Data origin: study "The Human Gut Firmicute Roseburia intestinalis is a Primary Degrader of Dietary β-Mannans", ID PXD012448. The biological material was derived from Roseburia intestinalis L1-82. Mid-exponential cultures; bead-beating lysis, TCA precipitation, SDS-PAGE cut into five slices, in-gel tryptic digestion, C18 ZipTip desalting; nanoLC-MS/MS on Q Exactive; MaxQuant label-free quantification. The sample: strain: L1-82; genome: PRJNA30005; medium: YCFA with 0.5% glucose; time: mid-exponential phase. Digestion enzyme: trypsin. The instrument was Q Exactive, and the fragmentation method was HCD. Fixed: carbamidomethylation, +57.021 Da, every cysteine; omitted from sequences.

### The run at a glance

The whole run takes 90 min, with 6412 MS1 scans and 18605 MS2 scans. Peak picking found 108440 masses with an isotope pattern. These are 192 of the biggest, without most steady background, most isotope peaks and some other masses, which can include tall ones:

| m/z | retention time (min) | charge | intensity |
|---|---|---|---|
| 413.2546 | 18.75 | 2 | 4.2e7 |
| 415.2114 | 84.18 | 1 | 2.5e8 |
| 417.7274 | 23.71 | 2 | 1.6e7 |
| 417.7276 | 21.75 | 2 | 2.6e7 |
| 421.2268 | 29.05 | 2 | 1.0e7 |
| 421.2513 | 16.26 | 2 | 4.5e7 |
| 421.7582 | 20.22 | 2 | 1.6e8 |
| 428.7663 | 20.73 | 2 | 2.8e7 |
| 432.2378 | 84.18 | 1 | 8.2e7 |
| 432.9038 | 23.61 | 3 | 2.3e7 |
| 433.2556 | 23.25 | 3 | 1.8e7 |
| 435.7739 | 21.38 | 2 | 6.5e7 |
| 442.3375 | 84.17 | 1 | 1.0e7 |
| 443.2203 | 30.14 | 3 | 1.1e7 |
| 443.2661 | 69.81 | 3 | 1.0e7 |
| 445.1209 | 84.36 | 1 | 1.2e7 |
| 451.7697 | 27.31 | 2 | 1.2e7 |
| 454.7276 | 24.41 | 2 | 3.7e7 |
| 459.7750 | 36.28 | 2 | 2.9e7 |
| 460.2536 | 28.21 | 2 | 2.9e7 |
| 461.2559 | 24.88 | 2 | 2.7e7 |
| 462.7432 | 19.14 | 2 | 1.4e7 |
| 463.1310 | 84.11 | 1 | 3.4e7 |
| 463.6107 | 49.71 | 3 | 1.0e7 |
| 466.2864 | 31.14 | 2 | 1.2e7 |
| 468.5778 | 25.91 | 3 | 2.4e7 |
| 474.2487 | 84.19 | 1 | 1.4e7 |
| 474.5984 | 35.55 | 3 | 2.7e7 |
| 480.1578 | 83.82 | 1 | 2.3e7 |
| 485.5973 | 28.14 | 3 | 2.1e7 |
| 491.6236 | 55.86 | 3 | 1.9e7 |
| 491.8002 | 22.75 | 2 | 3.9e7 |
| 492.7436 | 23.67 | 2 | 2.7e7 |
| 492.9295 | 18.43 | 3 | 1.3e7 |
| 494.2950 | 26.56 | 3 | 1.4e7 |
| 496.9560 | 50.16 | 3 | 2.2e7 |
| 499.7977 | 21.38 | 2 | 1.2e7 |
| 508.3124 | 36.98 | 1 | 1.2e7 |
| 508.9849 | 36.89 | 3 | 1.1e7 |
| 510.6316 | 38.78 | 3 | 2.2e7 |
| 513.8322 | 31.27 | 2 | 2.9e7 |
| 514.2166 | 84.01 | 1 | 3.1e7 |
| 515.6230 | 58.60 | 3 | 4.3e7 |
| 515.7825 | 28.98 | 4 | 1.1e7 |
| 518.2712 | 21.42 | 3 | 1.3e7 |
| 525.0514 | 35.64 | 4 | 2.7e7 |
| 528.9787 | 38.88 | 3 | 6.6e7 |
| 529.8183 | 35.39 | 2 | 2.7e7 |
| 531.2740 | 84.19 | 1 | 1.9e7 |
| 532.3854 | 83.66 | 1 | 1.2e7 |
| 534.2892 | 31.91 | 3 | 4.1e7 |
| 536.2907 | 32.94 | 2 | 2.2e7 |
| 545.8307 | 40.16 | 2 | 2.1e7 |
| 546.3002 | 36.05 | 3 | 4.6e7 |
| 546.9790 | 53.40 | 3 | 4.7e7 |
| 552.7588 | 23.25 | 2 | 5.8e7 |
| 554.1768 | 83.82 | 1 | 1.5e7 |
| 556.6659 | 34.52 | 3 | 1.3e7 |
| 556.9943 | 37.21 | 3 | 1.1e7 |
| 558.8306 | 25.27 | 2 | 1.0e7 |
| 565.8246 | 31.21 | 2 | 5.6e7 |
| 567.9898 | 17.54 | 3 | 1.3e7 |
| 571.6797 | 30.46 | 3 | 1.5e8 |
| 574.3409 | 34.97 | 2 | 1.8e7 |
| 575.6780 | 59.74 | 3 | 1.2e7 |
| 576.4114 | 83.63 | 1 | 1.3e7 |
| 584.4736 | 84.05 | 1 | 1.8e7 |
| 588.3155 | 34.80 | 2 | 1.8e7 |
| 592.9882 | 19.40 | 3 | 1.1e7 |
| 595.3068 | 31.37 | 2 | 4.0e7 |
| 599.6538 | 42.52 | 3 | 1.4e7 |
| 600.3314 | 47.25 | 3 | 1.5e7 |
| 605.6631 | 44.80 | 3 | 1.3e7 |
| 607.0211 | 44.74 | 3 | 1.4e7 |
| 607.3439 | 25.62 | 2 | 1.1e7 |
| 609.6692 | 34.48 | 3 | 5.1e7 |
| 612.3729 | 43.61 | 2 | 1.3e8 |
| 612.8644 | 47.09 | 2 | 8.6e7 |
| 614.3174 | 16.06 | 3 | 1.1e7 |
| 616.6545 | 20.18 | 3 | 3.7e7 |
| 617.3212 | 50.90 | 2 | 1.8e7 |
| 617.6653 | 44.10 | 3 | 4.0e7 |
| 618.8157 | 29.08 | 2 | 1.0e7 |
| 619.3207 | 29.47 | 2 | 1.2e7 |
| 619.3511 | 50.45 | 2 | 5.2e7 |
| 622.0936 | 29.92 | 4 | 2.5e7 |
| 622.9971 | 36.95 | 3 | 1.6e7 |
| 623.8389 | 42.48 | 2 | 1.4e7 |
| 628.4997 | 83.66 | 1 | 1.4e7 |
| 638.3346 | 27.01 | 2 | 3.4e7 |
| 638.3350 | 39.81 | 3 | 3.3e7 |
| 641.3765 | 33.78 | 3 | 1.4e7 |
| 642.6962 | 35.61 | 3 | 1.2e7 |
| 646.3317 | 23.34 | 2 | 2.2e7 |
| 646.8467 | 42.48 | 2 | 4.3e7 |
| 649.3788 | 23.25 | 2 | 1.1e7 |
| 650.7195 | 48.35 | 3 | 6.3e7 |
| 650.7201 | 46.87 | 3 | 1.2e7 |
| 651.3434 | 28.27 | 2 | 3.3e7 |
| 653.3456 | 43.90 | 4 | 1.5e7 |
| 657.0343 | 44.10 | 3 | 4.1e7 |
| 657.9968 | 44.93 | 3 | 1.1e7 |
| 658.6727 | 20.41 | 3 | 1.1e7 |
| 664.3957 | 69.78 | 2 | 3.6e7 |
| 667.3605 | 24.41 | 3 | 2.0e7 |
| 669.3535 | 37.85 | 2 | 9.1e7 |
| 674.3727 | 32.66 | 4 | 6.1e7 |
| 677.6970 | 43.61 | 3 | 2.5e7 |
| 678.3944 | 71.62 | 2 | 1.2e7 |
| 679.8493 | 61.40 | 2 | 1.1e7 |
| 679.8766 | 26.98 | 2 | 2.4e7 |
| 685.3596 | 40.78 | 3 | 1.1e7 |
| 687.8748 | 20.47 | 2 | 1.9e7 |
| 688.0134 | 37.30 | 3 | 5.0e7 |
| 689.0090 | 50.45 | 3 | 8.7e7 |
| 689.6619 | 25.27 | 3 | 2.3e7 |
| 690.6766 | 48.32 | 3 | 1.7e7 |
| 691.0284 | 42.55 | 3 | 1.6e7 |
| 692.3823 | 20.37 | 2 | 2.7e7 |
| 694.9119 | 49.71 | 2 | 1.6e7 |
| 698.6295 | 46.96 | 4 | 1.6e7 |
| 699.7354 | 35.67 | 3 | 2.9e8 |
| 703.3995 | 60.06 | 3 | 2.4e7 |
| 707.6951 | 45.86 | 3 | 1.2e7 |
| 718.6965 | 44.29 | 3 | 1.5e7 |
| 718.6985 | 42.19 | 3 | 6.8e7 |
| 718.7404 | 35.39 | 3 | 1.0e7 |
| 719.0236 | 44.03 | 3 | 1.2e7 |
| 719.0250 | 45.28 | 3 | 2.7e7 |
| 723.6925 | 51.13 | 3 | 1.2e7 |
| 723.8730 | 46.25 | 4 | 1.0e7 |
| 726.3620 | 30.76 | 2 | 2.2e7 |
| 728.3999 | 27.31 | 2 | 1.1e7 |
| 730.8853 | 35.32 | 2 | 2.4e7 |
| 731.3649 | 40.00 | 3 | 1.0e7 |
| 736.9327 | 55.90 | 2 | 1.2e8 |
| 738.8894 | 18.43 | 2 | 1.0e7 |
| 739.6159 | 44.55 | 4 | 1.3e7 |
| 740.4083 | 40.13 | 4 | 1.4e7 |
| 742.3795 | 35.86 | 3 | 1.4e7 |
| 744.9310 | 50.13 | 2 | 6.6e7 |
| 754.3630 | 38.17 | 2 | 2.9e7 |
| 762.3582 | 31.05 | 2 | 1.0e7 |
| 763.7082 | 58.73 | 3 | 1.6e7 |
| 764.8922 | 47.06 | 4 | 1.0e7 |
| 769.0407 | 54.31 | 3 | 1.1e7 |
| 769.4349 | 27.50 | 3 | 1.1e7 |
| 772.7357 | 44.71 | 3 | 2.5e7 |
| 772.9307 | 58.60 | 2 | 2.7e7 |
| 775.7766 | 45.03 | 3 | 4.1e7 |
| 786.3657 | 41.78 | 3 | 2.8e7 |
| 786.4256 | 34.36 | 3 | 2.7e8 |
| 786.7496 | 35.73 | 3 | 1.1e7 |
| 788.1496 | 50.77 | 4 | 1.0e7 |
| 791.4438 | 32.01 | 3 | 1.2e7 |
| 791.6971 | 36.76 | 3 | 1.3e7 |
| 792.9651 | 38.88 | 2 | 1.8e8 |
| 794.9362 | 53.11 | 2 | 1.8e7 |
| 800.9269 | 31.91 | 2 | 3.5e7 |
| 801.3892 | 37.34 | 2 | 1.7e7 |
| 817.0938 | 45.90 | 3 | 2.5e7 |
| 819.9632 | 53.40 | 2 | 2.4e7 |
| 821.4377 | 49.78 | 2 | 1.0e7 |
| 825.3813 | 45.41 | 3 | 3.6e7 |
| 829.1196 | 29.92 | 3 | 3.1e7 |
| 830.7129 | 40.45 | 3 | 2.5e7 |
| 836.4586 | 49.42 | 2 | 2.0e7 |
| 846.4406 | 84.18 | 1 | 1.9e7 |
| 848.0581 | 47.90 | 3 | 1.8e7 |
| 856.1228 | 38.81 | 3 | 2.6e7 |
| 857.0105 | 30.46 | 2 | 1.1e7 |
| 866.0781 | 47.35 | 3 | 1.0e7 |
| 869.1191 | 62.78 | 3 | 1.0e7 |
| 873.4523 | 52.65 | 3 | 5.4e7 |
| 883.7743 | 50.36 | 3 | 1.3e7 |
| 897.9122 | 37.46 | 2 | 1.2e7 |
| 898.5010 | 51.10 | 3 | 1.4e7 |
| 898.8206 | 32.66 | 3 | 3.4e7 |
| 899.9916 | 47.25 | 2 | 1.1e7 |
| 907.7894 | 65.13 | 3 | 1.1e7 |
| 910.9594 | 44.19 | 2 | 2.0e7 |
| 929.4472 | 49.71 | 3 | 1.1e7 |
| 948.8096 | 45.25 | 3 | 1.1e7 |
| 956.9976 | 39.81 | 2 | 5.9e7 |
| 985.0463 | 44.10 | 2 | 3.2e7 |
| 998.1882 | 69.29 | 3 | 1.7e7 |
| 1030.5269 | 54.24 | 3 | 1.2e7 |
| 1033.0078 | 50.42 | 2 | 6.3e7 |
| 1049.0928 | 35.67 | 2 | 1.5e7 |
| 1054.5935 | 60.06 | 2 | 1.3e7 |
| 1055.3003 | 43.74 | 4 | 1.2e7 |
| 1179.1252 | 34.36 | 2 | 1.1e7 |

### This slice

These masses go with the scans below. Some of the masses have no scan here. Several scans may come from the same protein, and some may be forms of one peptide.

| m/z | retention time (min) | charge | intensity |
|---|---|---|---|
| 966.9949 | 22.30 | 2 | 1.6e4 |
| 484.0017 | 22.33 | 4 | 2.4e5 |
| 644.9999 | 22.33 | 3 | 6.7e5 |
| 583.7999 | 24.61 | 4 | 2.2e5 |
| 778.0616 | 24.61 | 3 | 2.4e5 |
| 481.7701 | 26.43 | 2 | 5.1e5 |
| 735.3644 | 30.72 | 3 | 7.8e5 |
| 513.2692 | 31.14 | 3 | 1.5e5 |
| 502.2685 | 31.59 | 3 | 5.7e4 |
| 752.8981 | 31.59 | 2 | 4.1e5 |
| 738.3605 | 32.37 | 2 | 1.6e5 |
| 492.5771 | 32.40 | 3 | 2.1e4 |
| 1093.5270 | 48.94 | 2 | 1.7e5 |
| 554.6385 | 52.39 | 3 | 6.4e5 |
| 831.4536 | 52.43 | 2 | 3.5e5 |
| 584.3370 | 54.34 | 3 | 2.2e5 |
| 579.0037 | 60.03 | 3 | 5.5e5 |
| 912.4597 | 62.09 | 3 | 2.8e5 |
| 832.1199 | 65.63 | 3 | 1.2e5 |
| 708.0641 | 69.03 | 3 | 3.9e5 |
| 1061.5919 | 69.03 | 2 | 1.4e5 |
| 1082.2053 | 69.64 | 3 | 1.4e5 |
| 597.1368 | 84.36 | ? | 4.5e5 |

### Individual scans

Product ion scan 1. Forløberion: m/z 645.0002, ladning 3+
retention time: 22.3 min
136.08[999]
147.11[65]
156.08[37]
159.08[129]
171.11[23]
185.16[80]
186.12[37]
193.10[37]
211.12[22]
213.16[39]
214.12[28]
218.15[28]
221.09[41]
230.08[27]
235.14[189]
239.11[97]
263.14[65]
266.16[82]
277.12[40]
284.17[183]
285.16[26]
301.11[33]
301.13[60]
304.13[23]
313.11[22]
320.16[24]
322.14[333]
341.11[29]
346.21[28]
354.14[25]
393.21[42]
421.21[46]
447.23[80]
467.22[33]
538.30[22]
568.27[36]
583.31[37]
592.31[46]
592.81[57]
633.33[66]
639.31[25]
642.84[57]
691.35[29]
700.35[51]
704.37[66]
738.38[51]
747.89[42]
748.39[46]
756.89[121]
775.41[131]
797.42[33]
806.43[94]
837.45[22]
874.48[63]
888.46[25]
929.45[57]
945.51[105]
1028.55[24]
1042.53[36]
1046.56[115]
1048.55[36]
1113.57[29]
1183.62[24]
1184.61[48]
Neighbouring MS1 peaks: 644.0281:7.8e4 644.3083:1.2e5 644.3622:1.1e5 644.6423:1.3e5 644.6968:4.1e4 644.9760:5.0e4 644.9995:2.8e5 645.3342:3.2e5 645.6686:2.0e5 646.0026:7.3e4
Assignment: TGYVIDTHTAVAASVYHK (99%)
Source protein: Threonine synthase (thrC, C7GDG6)
Assignments: 136.08 = imm. Y; 147.11 = y1; 159.08 = b2; 171.11 = internal AV; 185.16 = internal VI-CO; 193.10 = internal GY-CO; 211.12 = internal TH-CO; 213.16 = internal VI; 221.09 = internal GY; 235.14 = internal YV-CO; 239.11 = internal TH; 263.14 = internal YV; 266.16 = y2-H2O; 284.17 = y2; 301.13 = internal YH; 304.13 = b3-H2O; 320.16 = internal GYV; 322.14 = b3; 354.14 = internal DTH; 393.21 = a4; 421.21 = b4; 447.23 = y3; 467.22 = internal IDTH; 583.31 = y11-H2O(2+); 592.31 = y11(2+); 633.33 = y5; 642.84 = y12(2+); 691.35 = y13-H2O(2+); 700.35 = y13(2+); 704.37 = y6; 747.89 = y14-H2O(2+); 748.39 = y14-H2O(2+) M+1; 756.89 = y14(2+); 775.41 = y7; 797.42 = y15-H2O(2+); 806.43 = y15(2+); 874.48 = y8; 945.51 = y9; 1028.55 = y10-H2O; 1046.56 = y10; 1183.62 = y11

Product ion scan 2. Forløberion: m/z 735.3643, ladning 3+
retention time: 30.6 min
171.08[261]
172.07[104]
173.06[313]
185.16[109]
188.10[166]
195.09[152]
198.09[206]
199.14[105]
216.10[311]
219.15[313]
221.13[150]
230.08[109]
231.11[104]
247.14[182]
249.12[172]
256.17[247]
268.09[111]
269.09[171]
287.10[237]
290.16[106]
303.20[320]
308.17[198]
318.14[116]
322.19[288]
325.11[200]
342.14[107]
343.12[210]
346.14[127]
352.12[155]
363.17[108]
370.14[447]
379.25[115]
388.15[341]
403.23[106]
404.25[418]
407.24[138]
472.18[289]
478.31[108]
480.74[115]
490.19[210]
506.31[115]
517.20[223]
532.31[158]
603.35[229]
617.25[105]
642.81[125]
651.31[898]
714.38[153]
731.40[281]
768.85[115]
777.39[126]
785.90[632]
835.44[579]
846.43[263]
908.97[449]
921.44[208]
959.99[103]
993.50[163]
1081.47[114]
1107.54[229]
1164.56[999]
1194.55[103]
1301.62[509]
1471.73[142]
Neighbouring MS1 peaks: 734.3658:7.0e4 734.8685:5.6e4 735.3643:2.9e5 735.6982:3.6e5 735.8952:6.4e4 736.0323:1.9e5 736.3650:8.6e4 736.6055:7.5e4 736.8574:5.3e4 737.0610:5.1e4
Assignment: GDNTFVVGIHGNFDQAQTGVK (99%)
Source protein: Threonine synthase (thrC, C7GDG6)
Assignments: 172.07 = internal GN; 173.06 = b2; 188.10 = internal NT-CO; 195.09 = internal HG; 198.09 = internal NT-H2O; 199.14 = internal VV; 216.10 = internal NT; 219.15 = internal FV-CO; 221.13 = internal TF-CO; 230.08 = internal DN; 231.11 = internal TF-H2O; 247.14 = internal FV; 249.12 = internal TF; 256.17 = internal VVG; 269.09 = b3-H2O; 287.10 = b3; 303.20 = y3; 308.17 = internal GIH; 363.17 = internal NTF; 370.14 = b4-H2O; 388.15 = b4; 403.23 = internal FVVG; 404.25 = y4; 407.24 = internal VGIH; 517.20 = b5-H2O; 532.31 = y5; 603.35 = y6; 617.25 = b6-NH3; 642.81 = y12-NH3(2+); 651.31 = y12(2+); 714.38 = y7-NH3; 731.40 = y7; 777.39 = y15-NH3(2+); 785.90 = y15(2+); 835.44 = y16(2+); 846.43 = y8; 908.97 = y17(2+); 993.50 = y9; 1107.54 = y10; 1164.56 = y11; 1194.55 = b12-NH3; 1301.62 = y12; 1471.73 = y14

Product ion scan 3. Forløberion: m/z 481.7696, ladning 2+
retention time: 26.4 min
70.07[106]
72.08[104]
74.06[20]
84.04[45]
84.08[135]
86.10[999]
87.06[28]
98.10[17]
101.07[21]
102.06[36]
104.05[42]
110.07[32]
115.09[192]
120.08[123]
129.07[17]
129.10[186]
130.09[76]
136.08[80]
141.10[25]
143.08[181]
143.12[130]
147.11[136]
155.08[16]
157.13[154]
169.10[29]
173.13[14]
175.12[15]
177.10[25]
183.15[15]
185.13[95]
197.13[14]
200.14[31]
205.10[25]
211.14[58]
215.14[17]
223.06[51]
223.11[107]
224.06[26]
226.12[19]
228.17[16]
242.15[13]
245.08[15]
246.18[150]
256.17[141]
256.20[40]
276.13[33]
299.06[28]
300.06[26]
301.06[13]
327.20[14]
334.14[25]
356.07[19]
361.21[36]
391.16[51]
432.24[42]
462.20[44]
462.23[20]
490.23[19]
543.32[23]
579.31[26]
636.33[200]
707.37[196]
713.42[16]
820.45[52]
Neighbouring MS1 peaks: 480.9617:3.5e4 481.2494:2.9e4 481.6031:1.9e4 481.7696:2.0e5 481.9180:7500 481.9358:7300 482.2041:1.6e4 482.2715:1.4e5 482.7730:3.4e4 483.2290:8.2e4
Assignment: AALAGFADVK (99%)
Source protein: Threonine synthase (thrC, C7GDG6)
Assignments: 72.08 = imm. V; 84.08 = imm. K-NH3; 86.10 = imm. L/I; 101.07 = internal AG-CO; 115.09 = a2; 120.08 = imm. F; 129.07 = internal AG; 129.10 = y1-H2O; 130.09 = y1-NH3; 143.08 = b2; 147.11 = y1; 157.13 = internal AL-CO; 177.10 = internal GF-CO; 185.13 = internal AL; 205.10 = internal GF; 228.17 = a3; 242.15 = internal LAG; 246.18 = y2; 256.17 = b3; 276.13 = internal AGF; 327.20 = b4; 334.14 = internal FAD; 361.21 = y3; 391.16 = internal GFAD; 432.24 = y4; 579.31 = y5; 636.33 = y6; 707.37 = y7; 820.45 = y8

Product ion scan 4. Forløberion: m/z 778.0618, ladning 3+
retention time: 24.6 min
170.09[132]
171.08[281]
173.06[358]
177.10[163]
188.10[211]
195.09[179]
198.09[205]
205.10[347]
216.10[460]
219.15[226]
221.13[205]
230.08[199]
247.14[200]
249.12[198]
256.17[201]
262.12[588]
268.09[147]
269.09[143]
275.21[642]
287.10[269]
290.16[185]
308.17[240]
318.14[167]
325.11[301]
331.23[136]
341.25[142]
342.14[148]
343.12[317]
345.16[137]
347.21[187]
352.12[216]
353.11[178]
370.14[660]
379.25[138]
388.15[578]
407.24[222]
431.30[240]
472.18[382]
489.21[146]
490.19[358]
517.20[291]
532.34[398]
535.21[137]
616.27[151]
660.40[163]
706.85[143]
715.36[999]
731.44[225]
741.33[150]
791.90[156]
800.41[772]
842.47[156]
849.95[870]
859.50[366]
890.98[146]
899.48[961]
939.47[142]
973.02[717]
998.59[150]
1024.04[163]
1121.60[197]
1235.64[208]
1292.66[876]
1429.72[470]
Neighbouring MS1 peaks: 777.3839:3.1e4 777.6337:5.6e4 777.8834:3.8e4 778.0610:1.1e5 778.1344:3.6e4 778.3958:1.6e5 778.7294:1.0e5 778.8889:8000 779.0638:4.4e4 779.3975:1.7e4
Against scan 2, the neutral mass is about 128.09 Da heavier. Shared peaks include that scan's b2, b3 and b4. Shifted by that mass: that scan's y3 to 431.30 (y4 here), y4 to 532.34 (y5 here), y5 to 660.40 (y6 here), y6 to 731.44 (y7 here), y7 to 859.50 (y8 here).
Assignment: GDNTFVVGIHGNFDQAQTGVKK (99%)
Source protein: Threonine synthase (thrC, C7GDG6)
Assignments: 173.06 = b2; 188.10 = internal NT-CO; 195.09 = internal HG; 198.09 = internal NT-H2O; 216.10 = internal NT; 219.15 = internal FV-CO; 221.13 = internal TF-CO; 230.08 = internal DN; 247.14 = internal FV; 249.12 = internal TF; 256.17 = internal VVG; 262.12 = internal NF; 269.09 = b3-H2O; 275.21 = y2; 287.10 = b3; 308.17 = internal GIH; 370.14 = b4-H2O; 388.15 = b4; 407.24 = internal VGIH; 431.30 = y4; 517.20 = b5-H2O; 532.34 = y5; 535.21 = b5; 616.27 = b6-H2O; 660.40 = y6; 706.85 = y13-NH3(2+); 715.36 = y13(2+); 731.44 = y7; 791.90 = y15-NH3(2+); 800.41 = y15(2+); 842.47 = y8-NH3; 849.95 = y16(2+); 859.50 = y8; 890.98 = y17-NH3(2+); 899.48 = y17(2+); 973.02 = y18(2+); 1121.60 = y10; 1235.64 = y11; 1292.66 = y12; 1429.72 = y13

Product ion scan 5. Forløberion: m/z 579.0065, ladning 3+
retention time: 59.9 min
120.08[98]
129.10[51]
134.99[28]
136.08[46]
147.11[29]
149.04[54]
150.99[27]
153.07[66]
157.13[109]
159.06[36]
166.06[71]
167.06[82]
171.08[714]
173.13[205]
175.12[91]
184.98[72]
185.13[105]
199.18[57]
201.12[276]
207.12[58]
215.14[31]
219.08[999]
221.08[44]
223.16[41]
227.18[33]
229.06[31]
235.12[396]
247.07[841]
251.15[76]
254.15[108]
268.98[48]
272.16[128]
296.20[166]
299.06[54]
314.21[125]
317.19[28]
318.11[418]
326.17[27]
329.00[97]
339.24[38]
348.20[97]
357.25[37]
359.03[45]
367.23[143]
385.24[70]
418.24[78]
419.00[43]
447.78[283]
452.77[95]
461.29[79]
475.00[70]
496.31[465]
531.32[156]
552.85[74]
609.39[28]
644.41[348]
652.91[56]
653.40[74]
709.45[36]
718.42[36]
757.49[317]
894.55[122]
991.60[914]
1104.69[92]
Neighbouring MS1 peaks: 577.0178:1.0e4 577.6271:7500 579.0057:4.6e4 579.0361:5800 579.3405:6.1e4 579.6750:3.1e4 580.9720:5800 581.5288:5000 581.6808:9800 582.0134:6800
Assignment: DMALSILPHLLITAAR (99%)
Source protein: Threonine synthase (thrC, C7GDG6)
Assignments: 157.13 = internal AL-CO; 173.13 = internal LS-CO; 175.12 = y1; 185.13 = internal AL; 199.18 = internal IL-CO; 201.12 = internal LS; 207.12 = internal PH-CO; 215.14 = internal IT; 219.08 = a2; 223.16 = internal HL-CO; 227.18 = internal IL; 229.06 = b2-H2O; 235.12 = internal PH; 247.07 = b2; 251.15 = internal HL; 254.15 = internal ALS-H2O; 272.16 = internal ALS; 296.20 = internal LSI-H2O; 314.21 = internal LSI; 317.19 = y3; 318.11 = b3; 348.20 = internal LPH; 385.24 = internal ALSI; 418.24 = y4; 447.78 = y8(2+); 461.29 = internal ILPH; 496.31 = y9(2+); 531.32 = y5; 552.85 = y10(2+); 609.39 = y11(2+); 644.41 = y6; 652.91 = y12(2+); 653.40 = y12(2+) M+1; 709.45 = y13(2+); 757.49 = y7; 894.55 = y8; 991.60 = y9; 1104.69 = y10

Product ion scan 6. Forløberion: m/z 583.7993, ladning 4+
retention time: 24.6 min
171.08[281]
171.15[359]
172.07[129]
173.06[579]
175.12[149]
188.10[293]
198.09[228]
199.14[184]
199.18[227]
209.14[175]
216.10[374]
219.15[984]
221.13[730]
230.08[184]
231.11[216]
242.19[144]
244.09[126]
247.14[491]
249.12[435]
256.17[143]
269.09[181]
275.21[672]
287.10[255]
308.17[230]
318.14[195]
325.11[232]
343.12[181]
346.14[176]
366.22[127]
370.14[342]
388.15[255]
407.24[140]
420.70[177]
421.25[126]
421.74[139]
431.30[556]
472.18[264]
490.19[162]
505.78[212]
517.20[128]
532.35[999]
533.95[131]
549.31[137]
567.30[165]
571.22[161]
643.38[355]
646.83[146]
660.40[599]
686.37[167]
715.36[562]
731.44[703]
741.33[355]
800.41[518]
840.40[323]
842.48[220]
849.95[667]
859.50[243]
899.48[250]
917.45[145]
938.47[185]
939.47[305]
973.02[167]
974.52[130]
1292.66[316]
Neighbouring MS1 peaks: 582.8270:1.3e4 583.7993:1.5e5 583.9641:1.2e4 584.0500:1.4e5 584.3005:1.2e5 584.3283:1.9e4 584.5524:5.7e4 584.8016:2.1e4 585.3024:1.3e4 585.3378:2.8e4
The same neutral mass as scan 4, in a different charge state and at about the same time. The peaks in common include that scan's y7, y8, y12, y13(2+), y15(2+), y16(2+), y17(2+) and y18(2+).
Assignment: GDNTFVVGIHGNFDQAQTGVKK (99%)
Source protein: Threonine synthase (thrC, C7GDG6)
Assignments: 171.15 = internal VV-CO; 172.07 = internal GN; 173.06 = b2; 188.10 = internal NT-CO; 198.09 = internal NT-H2O; 199.14 = internal VV; 216.10 = internal NT; 219.15 = internal FV-CO; 221.13 = internal TF-CO; 230.08 = internal DN; 231.11 = internal TF-H2O; 244.09 = internal DQ; 247.14 = internal FV; 249.12 = internal TF; 256.17 = internal VVG; 269.09 = b3-H2O; 275.21 = y2; 287.10 = b3; 308.17 = internal GIH; 366.22 = y7(2+); 370.14 = b4-H2O; 388.15 = b4; 407.24 = internal VGIH; 421.25 = y8-H2O(2+); 421.74 = y8-NH3(2+); 431.30 = y4; 517.20 = b5-H2O; 532.35 = y5; 533.95 = y15(3+); 643.38 = y6-NH3; 646.83 = y12(2+); 660.40 = y6; 715.36 = y13(2+); 731.44 = y7; 800.41 = y15(2+); 842.48 = y8-NH3; 849.95 = y16(2+); 859.50 = y8; 899.48 = y17(2+); 973.02 = y18(2+); 974.52 = y9; 1292.66 = y12

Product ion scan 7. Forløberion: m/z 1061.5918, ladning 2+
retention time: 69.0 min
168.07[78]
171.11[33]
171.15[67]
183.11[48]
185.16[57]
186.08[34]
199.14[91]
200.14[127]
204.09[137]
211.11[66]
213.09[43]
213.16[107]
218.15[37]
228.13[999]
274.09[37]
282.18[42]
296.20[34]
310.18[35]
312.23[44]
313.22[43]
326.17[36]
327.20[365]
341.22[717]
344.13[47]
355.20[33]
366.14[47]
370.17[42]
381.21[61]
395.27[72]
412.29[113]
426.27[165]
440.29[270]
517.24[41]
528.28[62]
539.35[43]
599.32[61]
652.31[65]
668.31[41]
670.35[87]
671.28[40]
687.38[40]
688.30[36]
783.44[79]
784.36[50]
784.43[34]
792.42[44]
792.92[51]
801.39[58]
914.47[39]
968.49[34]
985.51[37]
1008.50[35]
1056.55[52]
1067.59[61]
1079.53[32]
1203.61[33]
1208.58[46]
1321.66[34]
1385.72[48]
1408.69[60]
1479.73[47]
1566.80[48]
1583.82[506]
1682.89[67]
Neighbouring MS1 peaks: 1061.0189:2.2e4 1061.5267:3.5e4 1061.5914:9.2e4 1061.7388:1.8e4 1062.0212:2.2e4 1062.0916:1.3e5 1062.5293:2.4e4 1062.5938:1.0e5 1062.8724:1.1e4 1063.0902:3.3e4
Assignment: INIVVPTGNFGNILAAFYAK (99%)
Source protein: Threonine synthase (thrC, C7GDG6)
Assignments: 171.15 = internal VV-CO; 185.16 = internal IV-CO; 199.14 = internal VV; 200.14 = a2; 211.11 = b2-NH3; 213.16 = internal IV; 218.15 = y2; 228.13 = b2; 296.20 = internal VVP; 312.23 = internal IVV; 313.22 = a3; 327.20 = internal NIV; 341.22 = b3; 355.20 = internal VPTG; 370.17 = internal PTGN; 381.21 = y3; 412.29 = a4; 426.27 = internal NIVV; 440.29 = b4; 517.24 = internal PTGNF; 528.28 = y4; 539.35 = b5; 599.32 = y5; 670.35 = y6; 783.44 = y7; 792.42 = y15(2+); 792.92 = y15(2+) M+1; 1067.59 = y10; 1385.72 = y13; 1566.80 = y15-NH3; 1583.82 = y15; 1682.89 = y16

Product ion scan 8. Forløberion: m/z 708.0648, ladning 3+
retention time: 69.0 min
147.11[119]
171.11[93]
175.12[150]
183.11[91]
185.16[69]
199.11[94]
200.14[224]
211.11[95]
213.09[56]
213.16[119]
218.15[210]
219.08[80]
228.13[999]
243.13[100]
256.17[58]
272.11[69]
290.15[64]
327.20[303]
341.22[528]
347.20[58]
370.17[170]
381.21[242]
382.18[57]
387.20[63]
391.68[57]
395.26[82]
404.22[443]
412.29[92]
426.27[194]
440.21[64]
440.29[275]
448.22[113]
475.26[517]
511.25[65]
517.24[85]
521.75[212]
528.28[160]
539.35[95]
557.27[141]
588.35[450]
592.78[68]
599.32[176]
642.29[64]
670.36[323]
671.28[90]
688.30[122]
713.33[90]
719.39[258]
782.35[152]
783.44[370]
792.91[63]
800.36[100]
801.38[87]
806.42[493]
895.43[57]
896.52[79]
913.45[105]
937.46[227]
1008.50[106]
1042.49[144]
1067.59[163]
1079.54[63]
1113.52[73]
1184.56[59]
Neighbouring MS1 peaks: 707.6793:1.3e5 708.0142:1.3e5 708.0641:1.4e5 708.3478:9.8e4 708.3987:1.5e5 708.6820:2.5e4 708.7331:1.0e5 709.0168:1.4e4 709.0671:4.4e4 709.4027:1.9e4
The same neutral mass as scan 7, at another charge and at about the same time. Shared peaks include scan 7's b5, y2, y3, y4, y5, y6, y7 and y10.
Assignment: INIVVPTGNFGNILAAFYAK (99%)
Source protein: Threonine synthase (thrC, C7GDG6)
Assignments: 147.11 = y1; 200.14 = a2; 211.11 = b2-NH3; 218.15 = y2; 228.13 = b2; 256.17 = internal LAA; 290.15 = internal AAF; 327.20 = internal NIV; 341.22 = b3; 370.17 = internal PTGN; 381.21 = y3; 382.18 = internal AFY; 412.29 = a4; 426.27 = internal NIVV; 440.29 = b4; 511.25 = y4-NH3; 517.24 = internal PTGNF; 528.28 = y4; 539.35 = b5; 599.32 = y5; 670.36 = y6; 783.44 = y7; 896.52 = y8; 1067.59 = y10
Probably co-isolated: MPDLNAASLEAAMSMIAGTAR (3+, m/z 707.68): 175.12 = y1; 347.20 = y3; 404.22 = y4; 475.26 = y5; 588.35 = y6; 642.29 = b6; 713.33 = b7; 719.39 = y7; 800.36 = b8; 806.42 = y8; 913.45 = b9; 937.46 = y9; 1008.50 = y10; 1042.49 = b10; 1079.54 = y11; 1113.52 = b11; 1184.56 = b12

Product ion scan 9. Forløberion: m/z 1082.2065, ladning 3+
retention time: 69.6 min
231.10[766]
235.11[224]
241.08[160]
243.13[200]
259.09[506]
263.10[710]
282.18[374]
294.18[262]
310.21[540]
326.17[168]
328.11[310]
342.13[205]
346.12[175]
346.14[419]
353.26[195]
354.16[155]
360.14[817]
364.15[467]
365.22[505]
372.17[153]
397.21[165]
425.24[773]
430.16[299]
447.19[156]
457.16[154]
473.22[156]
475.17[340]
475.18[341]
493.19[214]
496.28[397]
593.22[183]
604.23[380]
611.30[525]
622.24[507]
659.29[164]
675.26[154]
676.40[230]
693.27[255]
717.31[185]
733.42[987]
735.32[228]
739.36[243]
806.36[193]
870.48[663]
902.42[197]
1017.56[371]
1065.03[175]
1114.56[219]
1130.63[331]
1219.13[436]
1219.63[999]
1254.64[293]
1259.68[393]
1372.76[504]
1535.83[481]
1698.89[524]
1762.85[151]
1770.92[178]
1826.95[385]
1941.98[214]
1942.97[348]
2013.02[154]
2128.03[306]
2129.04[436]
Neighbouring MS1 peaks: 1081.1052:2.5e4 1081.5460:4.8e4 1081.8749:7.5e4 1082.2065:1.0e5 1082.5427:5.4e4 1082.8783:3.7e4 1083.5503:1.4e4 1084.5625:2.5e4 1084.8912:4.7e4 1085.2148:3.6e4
Assignment: FDTEEIAPLVDADGAYYLELFHGPTIAFK as its M+2 isotope (99%)
Source protein: Threonine synthase (thrC, C7GDG6)
Assignments: 231.10 = internal TE; 235.11 = a2; 241.08 = internal EE-H2O; 243.13 = internal EI; 259.09 = internal EE; 263.10 = b2; 282.18 = internal IAP; 294.18 = y2; 310.21 = internal PLV; 342.13 = internal TEE-H2O; 346.14 = b3-H2O; 354.16 = internal EEI-H2O; 360.14 = internal TEE; 364.15 = b3; 365.22 = y3; 372.17 = internal EEI; 425.24 = internal PLVD; 473.22 = internal TEEI; 475.17 = internal DTEE; 475.18 = b4-H2O; 493.19 = b4; 496.28 = internal PLVDA; 604.23 = b5-H2O; 611.30 = internal PLVDAD; 622.24 = b5; 676.40 = y6; 717.31 = b6-H2O; 733.42 = y7; 735.32 = b6; 806.36 = b7; 870.48 = y8; 1017.56 = y9; 1130.63 = y10; 1219.13 = y22(2+); 1219.63 = y22(2+) M+1; 1254.64 = y23(2+); 1259.68 = y11; 1372.76 = y12; 1535.83 = y13; 1698.89 = y14; 1826.95 = y16; 1941.98 = y17; 1942.97 = y17 M+1; 2013.02 = y18; 2128.03 = y19; 2129.04 = y19 M+1

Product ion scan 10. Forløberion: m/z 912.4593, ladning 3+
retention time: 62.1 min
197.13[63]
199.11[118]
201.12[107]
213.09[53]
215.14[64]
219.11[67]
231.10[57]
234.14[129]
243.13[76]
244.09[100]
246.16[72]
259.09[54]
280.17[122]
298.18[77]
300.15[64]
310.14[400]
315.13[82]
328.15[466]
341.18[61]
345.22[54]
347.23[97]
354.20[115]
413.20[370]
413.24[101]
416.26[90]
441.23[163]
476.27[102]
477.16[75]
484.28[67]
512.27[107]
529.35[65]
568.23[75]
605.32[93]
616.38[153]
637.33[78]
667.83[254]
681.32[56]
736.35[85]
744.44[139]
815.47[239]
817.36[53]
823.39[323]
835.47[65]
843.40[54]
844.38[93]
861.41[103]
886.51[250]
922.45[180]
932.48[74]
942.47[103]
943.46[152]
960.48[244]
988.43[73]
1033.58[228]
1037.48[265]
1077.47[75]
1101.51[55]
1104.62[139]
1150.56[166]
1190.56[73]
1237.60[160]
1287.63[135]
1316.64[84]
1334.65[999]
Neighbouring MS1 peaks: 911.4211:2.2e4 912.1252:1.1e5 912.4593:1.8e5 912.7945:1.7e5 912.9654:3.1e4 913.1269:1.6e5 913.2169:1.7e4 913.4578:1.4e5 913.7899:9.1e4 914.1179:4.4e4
Assignment: GLANDGGLYVPTEIPSLDVSMEELSK as its M+1 isotope (99%)
Source protein: Threonine synthase (thrC, C7GDG6)
Assignments: 197.13 = internal VP; 199.11 = internal PT; 201.12 = internal SL; 213.09 = internal TE-H2O; 215.14 = internal EI-CO; 231.10 = internal TE; 234.14 = y2; 243.13 = internal EI; 259.09 = internal EE; 280.17 = internal VPT-H2O; 298.18 = internal VPT; 310.14 = internal PTE-H2O; 328.15 = internal PTE; 347.23 = y3; 413.20 = internal PSLD; 441.23 = internal PTEI; 476.27 = y4; 477.16 = internal SMEE; 512.27 = internal PSLDV; 568.23 = b7-NH3; 605.32 = y5; 667.83 = y12(2+); 681.32 = b8-NH3; 736.35 = y6; 823.39 = y7; 843.40 = b9-H2O; 844.38 = b9-NH3; 861.41 = b9; 922.45 = y8; 932.48 = a10; 942.47 = b10-H2O; 943.46 = b10-NH3; 960.48 = b10; 1037.48 = y9; 1150.56 = y10; 1237.60 = y11; 1287.63 = b13; 1316.64 = y12-H2O; 1334.65 = y12

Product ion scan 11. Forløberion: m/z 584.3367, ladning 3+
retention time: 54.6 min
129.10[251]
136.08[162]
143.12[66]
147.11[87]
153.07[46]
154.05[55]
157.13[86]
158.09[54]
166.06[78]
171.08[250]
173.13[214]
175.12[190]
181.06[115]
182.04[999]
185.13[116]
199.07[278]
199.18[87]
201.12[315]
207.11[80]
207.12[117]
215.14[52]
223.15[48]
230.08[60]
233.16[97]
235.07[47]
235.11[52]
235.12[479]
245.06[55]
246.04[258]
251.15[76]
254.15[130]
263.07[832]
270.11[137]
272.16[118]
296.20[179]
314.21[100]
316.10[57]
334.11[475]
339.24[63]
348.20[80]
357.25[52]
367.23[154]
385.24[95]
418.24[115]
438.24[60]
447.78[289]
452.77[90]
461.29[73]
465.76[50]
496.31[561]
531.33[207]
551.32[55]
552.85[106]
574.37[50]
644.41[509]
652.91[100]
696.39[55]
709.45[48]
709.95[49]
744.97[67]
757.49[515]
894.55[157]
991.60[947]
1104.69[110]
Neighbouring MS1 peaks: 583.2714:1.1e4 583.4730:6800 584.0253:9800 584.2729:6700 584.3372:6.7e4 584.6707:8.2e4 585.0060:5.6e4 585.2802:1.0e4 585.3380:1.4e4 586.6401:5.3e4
Against scan 5, this peptide measures about 15.99 Da heavier. Recurring here: that scan's y8, y8(2+), y9, y9(2+), y10, y10(2+), y12(2+) and y13(2+). Moved by the same mass: that scan's b2 to 263.07, b3 to 334.11.
Assignment: DM(+15.99)ALSILPHLLITAAR (99%)
Source protein: Threonine synthase (thrC, C7GDG6)
Assignments: 157.13 = internal AL-CO; 158.09 = y1-NH3; 173.13 = internal LS-CO; 175.12 = y1; 185.13 = internal AL; 199.07 = b2-CH4SO; 201.12 = internal LS; 207.12 = internal PH-CO; 215.14 = internal IT; 223.15 = internal HL-CO; 235.07 = a2; 235.12 = internal PH; 245.06 = b2-H2O; 251.15 = internal HL; 254.15 = internal ALS-H2O; 263.07 = b2; 270.11 = b3-CH4SO; 272.16 = internal ALS; 296.20 = internal LSI-H2O; 314.21 = internal LSI; 316.10 = b3-H2O; 334.11 = b3; 348.20 = internal LPH; 385.24 = internal ALSI; 418.24 = y4; 447.78 = y8(2+); 461.29 = internal ILPH; 496.31 = y9(2+); 531.33 = y5; 552.85 = y10(2+); 574.37 = internal PHLLI; 644.41 = y6; 652.91 = y12(2+); 696.39 = b7-CH4SO; 709.45 = y13(2+); 709.95 = y13(2+) M+1; 744.97 = y14(2+); 757.49 = y7; 894.55 = y8; 991.60 = y9; 1104.69 = y10

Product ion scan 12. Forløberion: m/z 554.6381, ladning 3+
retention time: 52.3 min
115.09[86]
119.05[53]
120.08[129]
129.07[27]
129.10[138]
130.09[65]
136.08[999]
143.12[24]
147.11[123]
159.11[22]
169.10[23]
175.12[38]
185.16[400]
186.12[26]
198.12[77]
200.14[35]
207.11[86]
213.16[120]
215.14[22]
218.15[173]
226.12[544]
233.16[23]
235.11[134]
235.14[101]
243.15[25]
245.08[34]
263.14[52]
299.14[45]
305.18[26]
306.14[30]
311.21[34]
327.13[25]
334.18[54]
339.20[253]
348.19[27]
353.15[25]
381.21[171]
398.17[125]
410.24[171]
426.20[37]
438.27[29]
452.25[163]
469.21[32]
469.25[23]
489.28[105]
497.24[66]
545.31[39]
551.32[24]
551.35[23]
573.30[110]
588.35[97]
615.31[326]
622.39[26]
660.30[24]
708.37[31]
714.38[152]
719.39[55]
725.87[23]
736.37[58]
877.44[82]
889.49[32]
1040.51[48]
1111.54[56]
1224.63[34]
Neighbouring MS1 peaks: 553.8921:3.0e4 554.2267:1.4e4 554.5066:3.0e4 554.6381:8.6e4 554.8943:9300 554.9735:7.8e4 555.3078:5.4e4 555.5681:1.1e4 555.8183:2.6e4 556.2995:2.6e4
Assignment: LVPQIAYYVYAYAK (99%)
Source protein: Threonine synthase (thrC, C7GDG6)
Assignments: 129.10 = y1-H2O; 130.09 = y1-NH3; 136.08 = imm. Y; 147.11 = y1; 185.16 = a2; 198.12 = internal PQ-CO; 200.14 = y2-H2O; 207.11 = internal AY-CO; 213.16 = b2; 218.15 = y2; 226.12 = internal PQ; 235.11 = internal AY; 235.14 = internal YV-CO; 263.14 = internal YV; 299.14 = internal YY-CO; 306.14 = internal AYA; 327.13 = internal YY; 334.18 = internal VYA; 339.20 = internal PQI; 348.19 = internal IAY; 381.21 = y3; 398.17 = internal AYY; 410.24 = internal PQIA; 426.20 = internal YYV; 438.27 = b4; 452.25 = y4; 469.21 = internal YAYA; 497.24 = internal AYYV; 551.35 = b5; 573.30 = internal PQIAY; 615.31 = y5; 622.39 = b6; 714.38 = y6; 736.37 = internal PQIAYY; 877.44 = y7; 1040.51 = y8; 1111.54 = y9; 1224.63 = y10

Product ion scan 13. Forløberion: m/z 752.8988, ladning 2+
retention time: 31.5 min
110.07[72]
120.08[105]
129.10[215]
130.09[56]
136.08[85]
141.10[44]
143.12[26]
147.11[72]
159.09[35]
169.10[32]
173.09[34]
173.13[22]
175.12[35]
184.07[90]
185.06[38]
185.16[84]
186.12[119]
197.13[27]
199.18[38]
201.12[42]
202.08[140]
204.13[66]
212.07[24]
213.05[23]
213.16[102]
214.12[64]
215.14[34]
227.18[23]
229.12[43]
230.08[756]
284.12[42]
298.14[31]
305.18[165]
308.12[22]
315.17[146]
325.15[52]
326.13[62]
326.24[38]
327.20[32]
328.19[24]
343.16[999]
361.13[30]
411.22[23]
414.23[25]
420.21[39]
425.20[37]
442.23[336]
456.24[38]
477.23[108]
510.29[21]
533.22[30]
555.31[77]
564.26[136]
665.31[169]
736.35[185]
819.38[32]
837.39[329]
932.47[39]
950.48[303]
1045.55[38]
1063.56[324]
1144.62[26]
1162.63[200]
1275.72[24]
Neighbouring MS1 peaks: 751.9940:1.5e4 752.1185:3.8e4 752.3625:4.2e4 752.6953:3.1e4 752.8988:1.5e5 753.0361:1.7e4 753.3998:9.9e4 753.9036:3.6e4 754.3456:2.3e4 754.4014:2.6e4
Assignment: NDIVILTATSGDTGK (99%)
Source protein: Threonine synthase (thrC, C7GDG6)
Assignments: 129.10 = y1-H2O; 130.09 = y1-NH3; 147.11 = y1; 173.09 = internal TA; 185.16 = internal IV-CO; 186.12 = y2-H2O; 197.13 = internal LT-H2O; 199.18 = internal IL-CO; 201.12 = internal DI-CO; 202.08 = a2; 204.13 = y2; 212.07 = b2-H2O; 213.05 = b2-NH3; 213.16 = internal IV; 215.14 = internal LT; 227.18 = internal IL; 229.12 = internal DI; 230.08 = b2; 305.18 = y3; 315.17 = a3; 325.15 = b3-H2O; 326.13 = b3-NH3; 326.24 = internal IVI; 328.19 = internal DIV; 343.16 = b3; 361.13 = internal TSGD; 414.23 = a4; 420.21 = y4; 425.20 = b4-NH3; 442.23 = b4; 477.23 = y5; 555.31 = b5; 564.26 = y6; 665.31 = y7; 736.35 = y8; 819.38 = y9-H2O; 837.39 = y9; 932.47 = y10-H2O; 950.48 = y10; 1045.55 = y11-H2O; 1063.56 = y11; 1144.62 = y12-H2O; 1162.63 = y12; 1275.72 = y13

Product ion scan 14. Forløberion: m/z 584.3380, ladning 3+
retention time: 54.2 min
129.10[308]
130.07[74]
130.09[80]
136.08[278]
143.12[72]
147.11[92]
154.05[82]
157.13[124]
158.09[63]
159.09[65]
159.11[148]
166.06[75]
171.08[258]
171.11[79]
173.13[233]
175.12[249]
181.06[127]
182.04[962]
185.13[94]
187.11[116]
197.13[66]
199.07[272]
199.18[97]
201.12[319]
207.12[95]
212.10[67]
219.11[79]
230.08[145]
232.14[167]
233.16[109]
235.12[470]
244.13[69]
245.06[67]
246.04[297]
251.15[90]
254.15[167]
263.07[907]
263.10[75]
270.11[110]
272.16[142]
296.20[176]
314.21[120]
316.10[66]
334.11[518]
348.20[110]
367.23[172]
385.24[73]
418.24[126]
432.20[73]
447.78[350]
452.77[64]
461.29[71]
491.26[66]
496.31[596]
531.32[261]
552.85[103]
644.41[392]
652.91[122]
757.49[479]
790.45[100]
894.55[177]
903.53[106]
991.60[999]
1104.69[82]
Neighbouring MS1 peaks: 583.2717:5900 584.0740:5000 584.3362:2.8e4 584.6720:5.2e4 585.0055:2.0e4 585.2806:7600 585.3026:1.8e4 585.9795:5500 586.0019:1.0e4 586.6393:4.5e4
Same precursor as scan 11 and at about the same time. Shared peaks include scan 11's y7, y8, y8(2+), y9, y9(2+), y10, y10(2+) and y12(2+).
Assignment: DM(+15.99)ALSILPHLLITAAR (99%)
Source protein: Threonine synthase (thrC, C7GDG6)
Assignments: 157.13 = internal AL-CO; 158.09 = y1-NH3; 173.13 = internal LS-CO; 175.12 = y1; 185.13 = internal AL; 199.07 = b2-CH4SO; 201.12 = internal LS; 207.12 = internal PH-CO; 235.12 = internal PH; 244.13 = internal TAA; 245.06 = b2-H2O; 251.15 = internal HL; 254.15 = internal ALS-H2O; 263.07 = b2; 270.11 = b3-CH4SO; 272.16 = internal ALS; 296.20 = internal LSI-H2O; 314.21 = internal LSI; 316.10 = b3-H2O; 334.11 = b3; 348.20 = internal LPH; 385.24 = internal ALSI; 418.24 = y4; 447.78 = y8(2+); 461.29 = internal ILPH; 496.31 = y9(2+); 531.32 = y5; 552.85 = y10(2+); 644.41 = y6; 652.91 = y12(2+); 757.49 = y7; 894.55 = y8; 991.60 = y9; 1104.69 = y10

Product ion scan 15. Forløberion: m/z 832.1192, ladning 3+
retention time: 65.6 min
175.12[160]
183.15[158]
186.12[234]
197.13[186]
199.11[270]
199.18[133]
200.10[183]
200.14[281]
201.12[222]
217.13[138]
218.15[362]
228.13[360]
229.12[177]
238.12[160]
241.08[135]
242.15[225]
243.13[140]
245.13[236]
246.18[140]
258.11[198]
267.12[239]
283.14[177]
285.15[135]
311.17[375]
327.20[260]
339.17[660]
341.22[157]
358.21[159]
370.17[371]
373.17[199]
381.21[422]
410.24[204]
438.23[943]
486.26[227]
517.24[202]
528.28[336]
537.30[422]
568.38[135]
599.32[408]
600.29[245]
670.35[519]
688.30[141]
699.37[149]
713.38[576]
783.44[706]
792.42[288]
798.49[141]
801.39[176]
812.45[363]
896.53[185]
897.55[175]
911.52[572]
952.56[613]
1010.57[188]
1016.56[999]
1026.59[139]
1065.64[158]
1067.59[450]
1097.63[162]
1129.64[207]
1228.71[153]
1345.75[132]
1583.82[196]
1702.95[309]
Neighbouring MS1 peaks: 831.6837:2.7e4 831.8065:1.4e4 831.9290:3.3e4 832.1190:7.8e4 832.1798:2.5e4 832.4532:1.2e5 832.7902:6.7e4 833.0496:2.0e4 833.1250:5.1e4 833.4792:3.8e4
Against scan 8, this peptide measures about 372.16 Da heavier. Recurring here: that scan's y2, y3, y4, y5, y6, y7, y8 and y10. Shifted by that mass: scan 8's b2 to 600.29 (b5 here), b3 to 713.38 (b6 here), b4 to 812.45 (b7 here), b5 to 911.52 (b8 here).
Assignment: DEKINIVVPTGNFGNILAAFYAK (99%)
Source protein: Threonine synthase (thrC, C7GDG6)
Assignments: 200.14 = y2-H2O; 201.12 = y2-NH3; 218.15 = y2; 285.15 = internal GNI; 327.20 = internal NIV; 341.22 = internal INI; 370.17 = internal PTGN; 373.17 = b3; 381.21 = y3; 486.26 = b4; 517.24 = internal PTGNF; 528.28 = y4; 599.32 = y5; 600.29 = b5; 670.35 = y6; 713.38 = b6; 783.44 = y7; 792.42 = y15(2+); 812.45 = b7; 896.53 = y8; 911.52 = b8; 1010.57 = y9; 1067.59 = y10; 1583.82 = y15

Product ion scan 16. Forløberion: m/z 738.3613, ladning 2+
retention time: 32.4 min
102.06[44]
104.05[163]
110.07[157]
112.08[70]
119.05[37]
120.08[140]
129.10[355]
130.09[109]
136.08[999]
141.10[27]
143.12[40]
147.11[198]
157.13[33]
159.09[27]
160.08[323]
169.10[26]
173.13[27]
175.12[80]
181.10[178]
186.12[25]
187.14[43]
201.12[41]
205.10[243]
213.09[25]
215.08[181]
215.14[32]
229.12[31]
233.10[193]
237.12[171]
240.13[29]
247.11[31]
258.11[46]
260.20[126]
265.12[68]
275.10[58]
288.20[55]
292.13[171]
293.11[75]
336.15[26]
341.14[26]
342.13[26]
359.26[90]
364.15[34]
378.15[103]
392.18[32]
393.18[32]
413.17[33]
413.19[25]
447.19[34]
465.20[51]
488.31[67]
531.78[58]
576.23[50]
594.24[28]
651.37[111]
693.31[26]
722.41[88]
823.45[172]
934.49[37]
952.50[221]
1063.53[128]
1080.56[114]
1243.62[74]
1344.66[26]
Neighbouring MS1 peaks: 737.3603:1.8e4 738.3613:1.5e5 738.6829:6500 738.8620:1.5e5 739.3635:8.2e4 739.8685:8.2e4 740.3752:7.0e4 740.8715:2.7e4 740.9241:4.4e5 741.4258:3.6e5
Assignment: MTYQETAYEVLK (99%)
Source protein: Threonine synthase (thrC, C7GDG6)
Assignments: 102.06 = imm. E; 104.05 = imm. M; 129.10 = y1-H2O; 130.09 = y1-NH3; 136.08 = imm. Y; 147.11 = y1; 201.12 = internal EV-CO; 205.10 = a2; 215.08 = b2-H2O; 229.12 = internal EV; 233.10 = b2; 237.12 = internal TY-CO; 247.11 = internal TY-H2O; 258.11 = internal QE; 260.20 = y2; 265.12 = internal TY; 275.10 = internal YE-H2O; 292.13 = internal YQ; 293.11 = internal YE; 336.15 = internal TAY; 359.26 = y3; 364.15 = internal AYE; 378.15 = b3-H2O; 392.18 = internal YEV; 393.18 = internal TYQ; 465.20 = internal ETAY; 488.31 = y4; 531.78 = y9-H2O(2+); 651.37 = y5; 722.41 = y6; 823.45 = y7; 934.49 = y8-H2O; 952.50 = y8; 1063.53 = y9-NH3; 1080.56 = y9; 1243.62 = y10; 1344.66 = y11

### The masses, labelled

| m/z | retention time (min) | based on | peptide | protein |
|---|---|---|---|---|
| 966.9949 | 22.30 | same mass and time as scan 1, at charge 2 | TGYVIDTHTAVAASVYHK | thrC |
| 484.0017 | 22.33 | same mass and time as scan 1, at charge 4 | TGYVIDTHTAVAASVYHK | thrC |
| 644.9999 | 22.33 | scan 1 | TGYVIDTHTAVAASVYHK | thrC |
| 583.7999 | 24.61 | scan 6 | GDNTFVVGIHGNFDQAQTGVKK | thrC |
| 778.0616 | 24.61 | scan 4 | GDNTFVVGIHGNFDQAQTGVKK | thrC |
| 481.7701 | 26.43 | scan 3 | AALAGFADVK | thrC |
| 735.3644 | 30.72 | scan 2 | GDNTFVVGIHGNFDQAQTGVK | thrC |
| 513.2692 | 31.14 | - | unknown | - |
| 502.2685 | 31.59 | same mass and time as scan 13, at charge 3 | NDIVILTATSGDTGK | thrC |
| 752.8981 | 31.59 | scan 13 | NDIVILTATSGDTGK | thrC |
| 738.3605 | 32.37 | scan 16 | MTYQETAYEVLK | thrC |
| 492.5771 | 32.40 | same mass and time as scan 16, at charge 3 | MTYQETAYEVLK | thrC |
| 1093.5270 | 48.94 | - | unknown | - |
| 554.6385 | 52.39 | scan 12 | LVPQIAYYVYAYAK | thrC |
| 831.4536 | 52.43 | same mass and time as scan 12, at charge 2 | LVPQIAYYVYAYAK | thrC |
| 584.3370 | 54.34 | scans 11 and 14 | DM(+15.99)ALSILPHLLITAAR | thrC |
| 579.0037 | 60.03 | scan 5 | DMALSILPHLLITAAR | thrC |
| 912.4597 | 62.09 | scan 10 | GLANDGGLYVPTEIPSLDVSMEELSK as its M+1 isotope | thrC |
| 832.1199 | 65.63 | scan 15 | DEKINIVVPTGNFGNILAAFYAK | thrC |
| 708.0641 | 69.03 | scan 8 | INIVVPTGNFGNILAAFYAK | thrC |
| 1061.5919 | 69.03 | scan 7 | INIVVPTGNFGNILAAFYAK | thrC |
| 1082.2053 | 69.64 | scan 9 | FDTEEIAPLVDADGAYYLELFHGPTIAFK as its M+2 isotope | thrC |
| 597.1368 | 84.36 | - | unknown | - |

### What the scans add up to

- Scans 1, 2, 3, 4, 5, 6, 7, 8, 9, 10, 11, 12, 13, 14, 15 and 16: 12 peptides of Threonine synthase (thrC, C7GDG6). These scans cover residues 24-61, 84-128, 134-158, 184-205, 234-247, 257-279 and 391-408 of its 496 residues.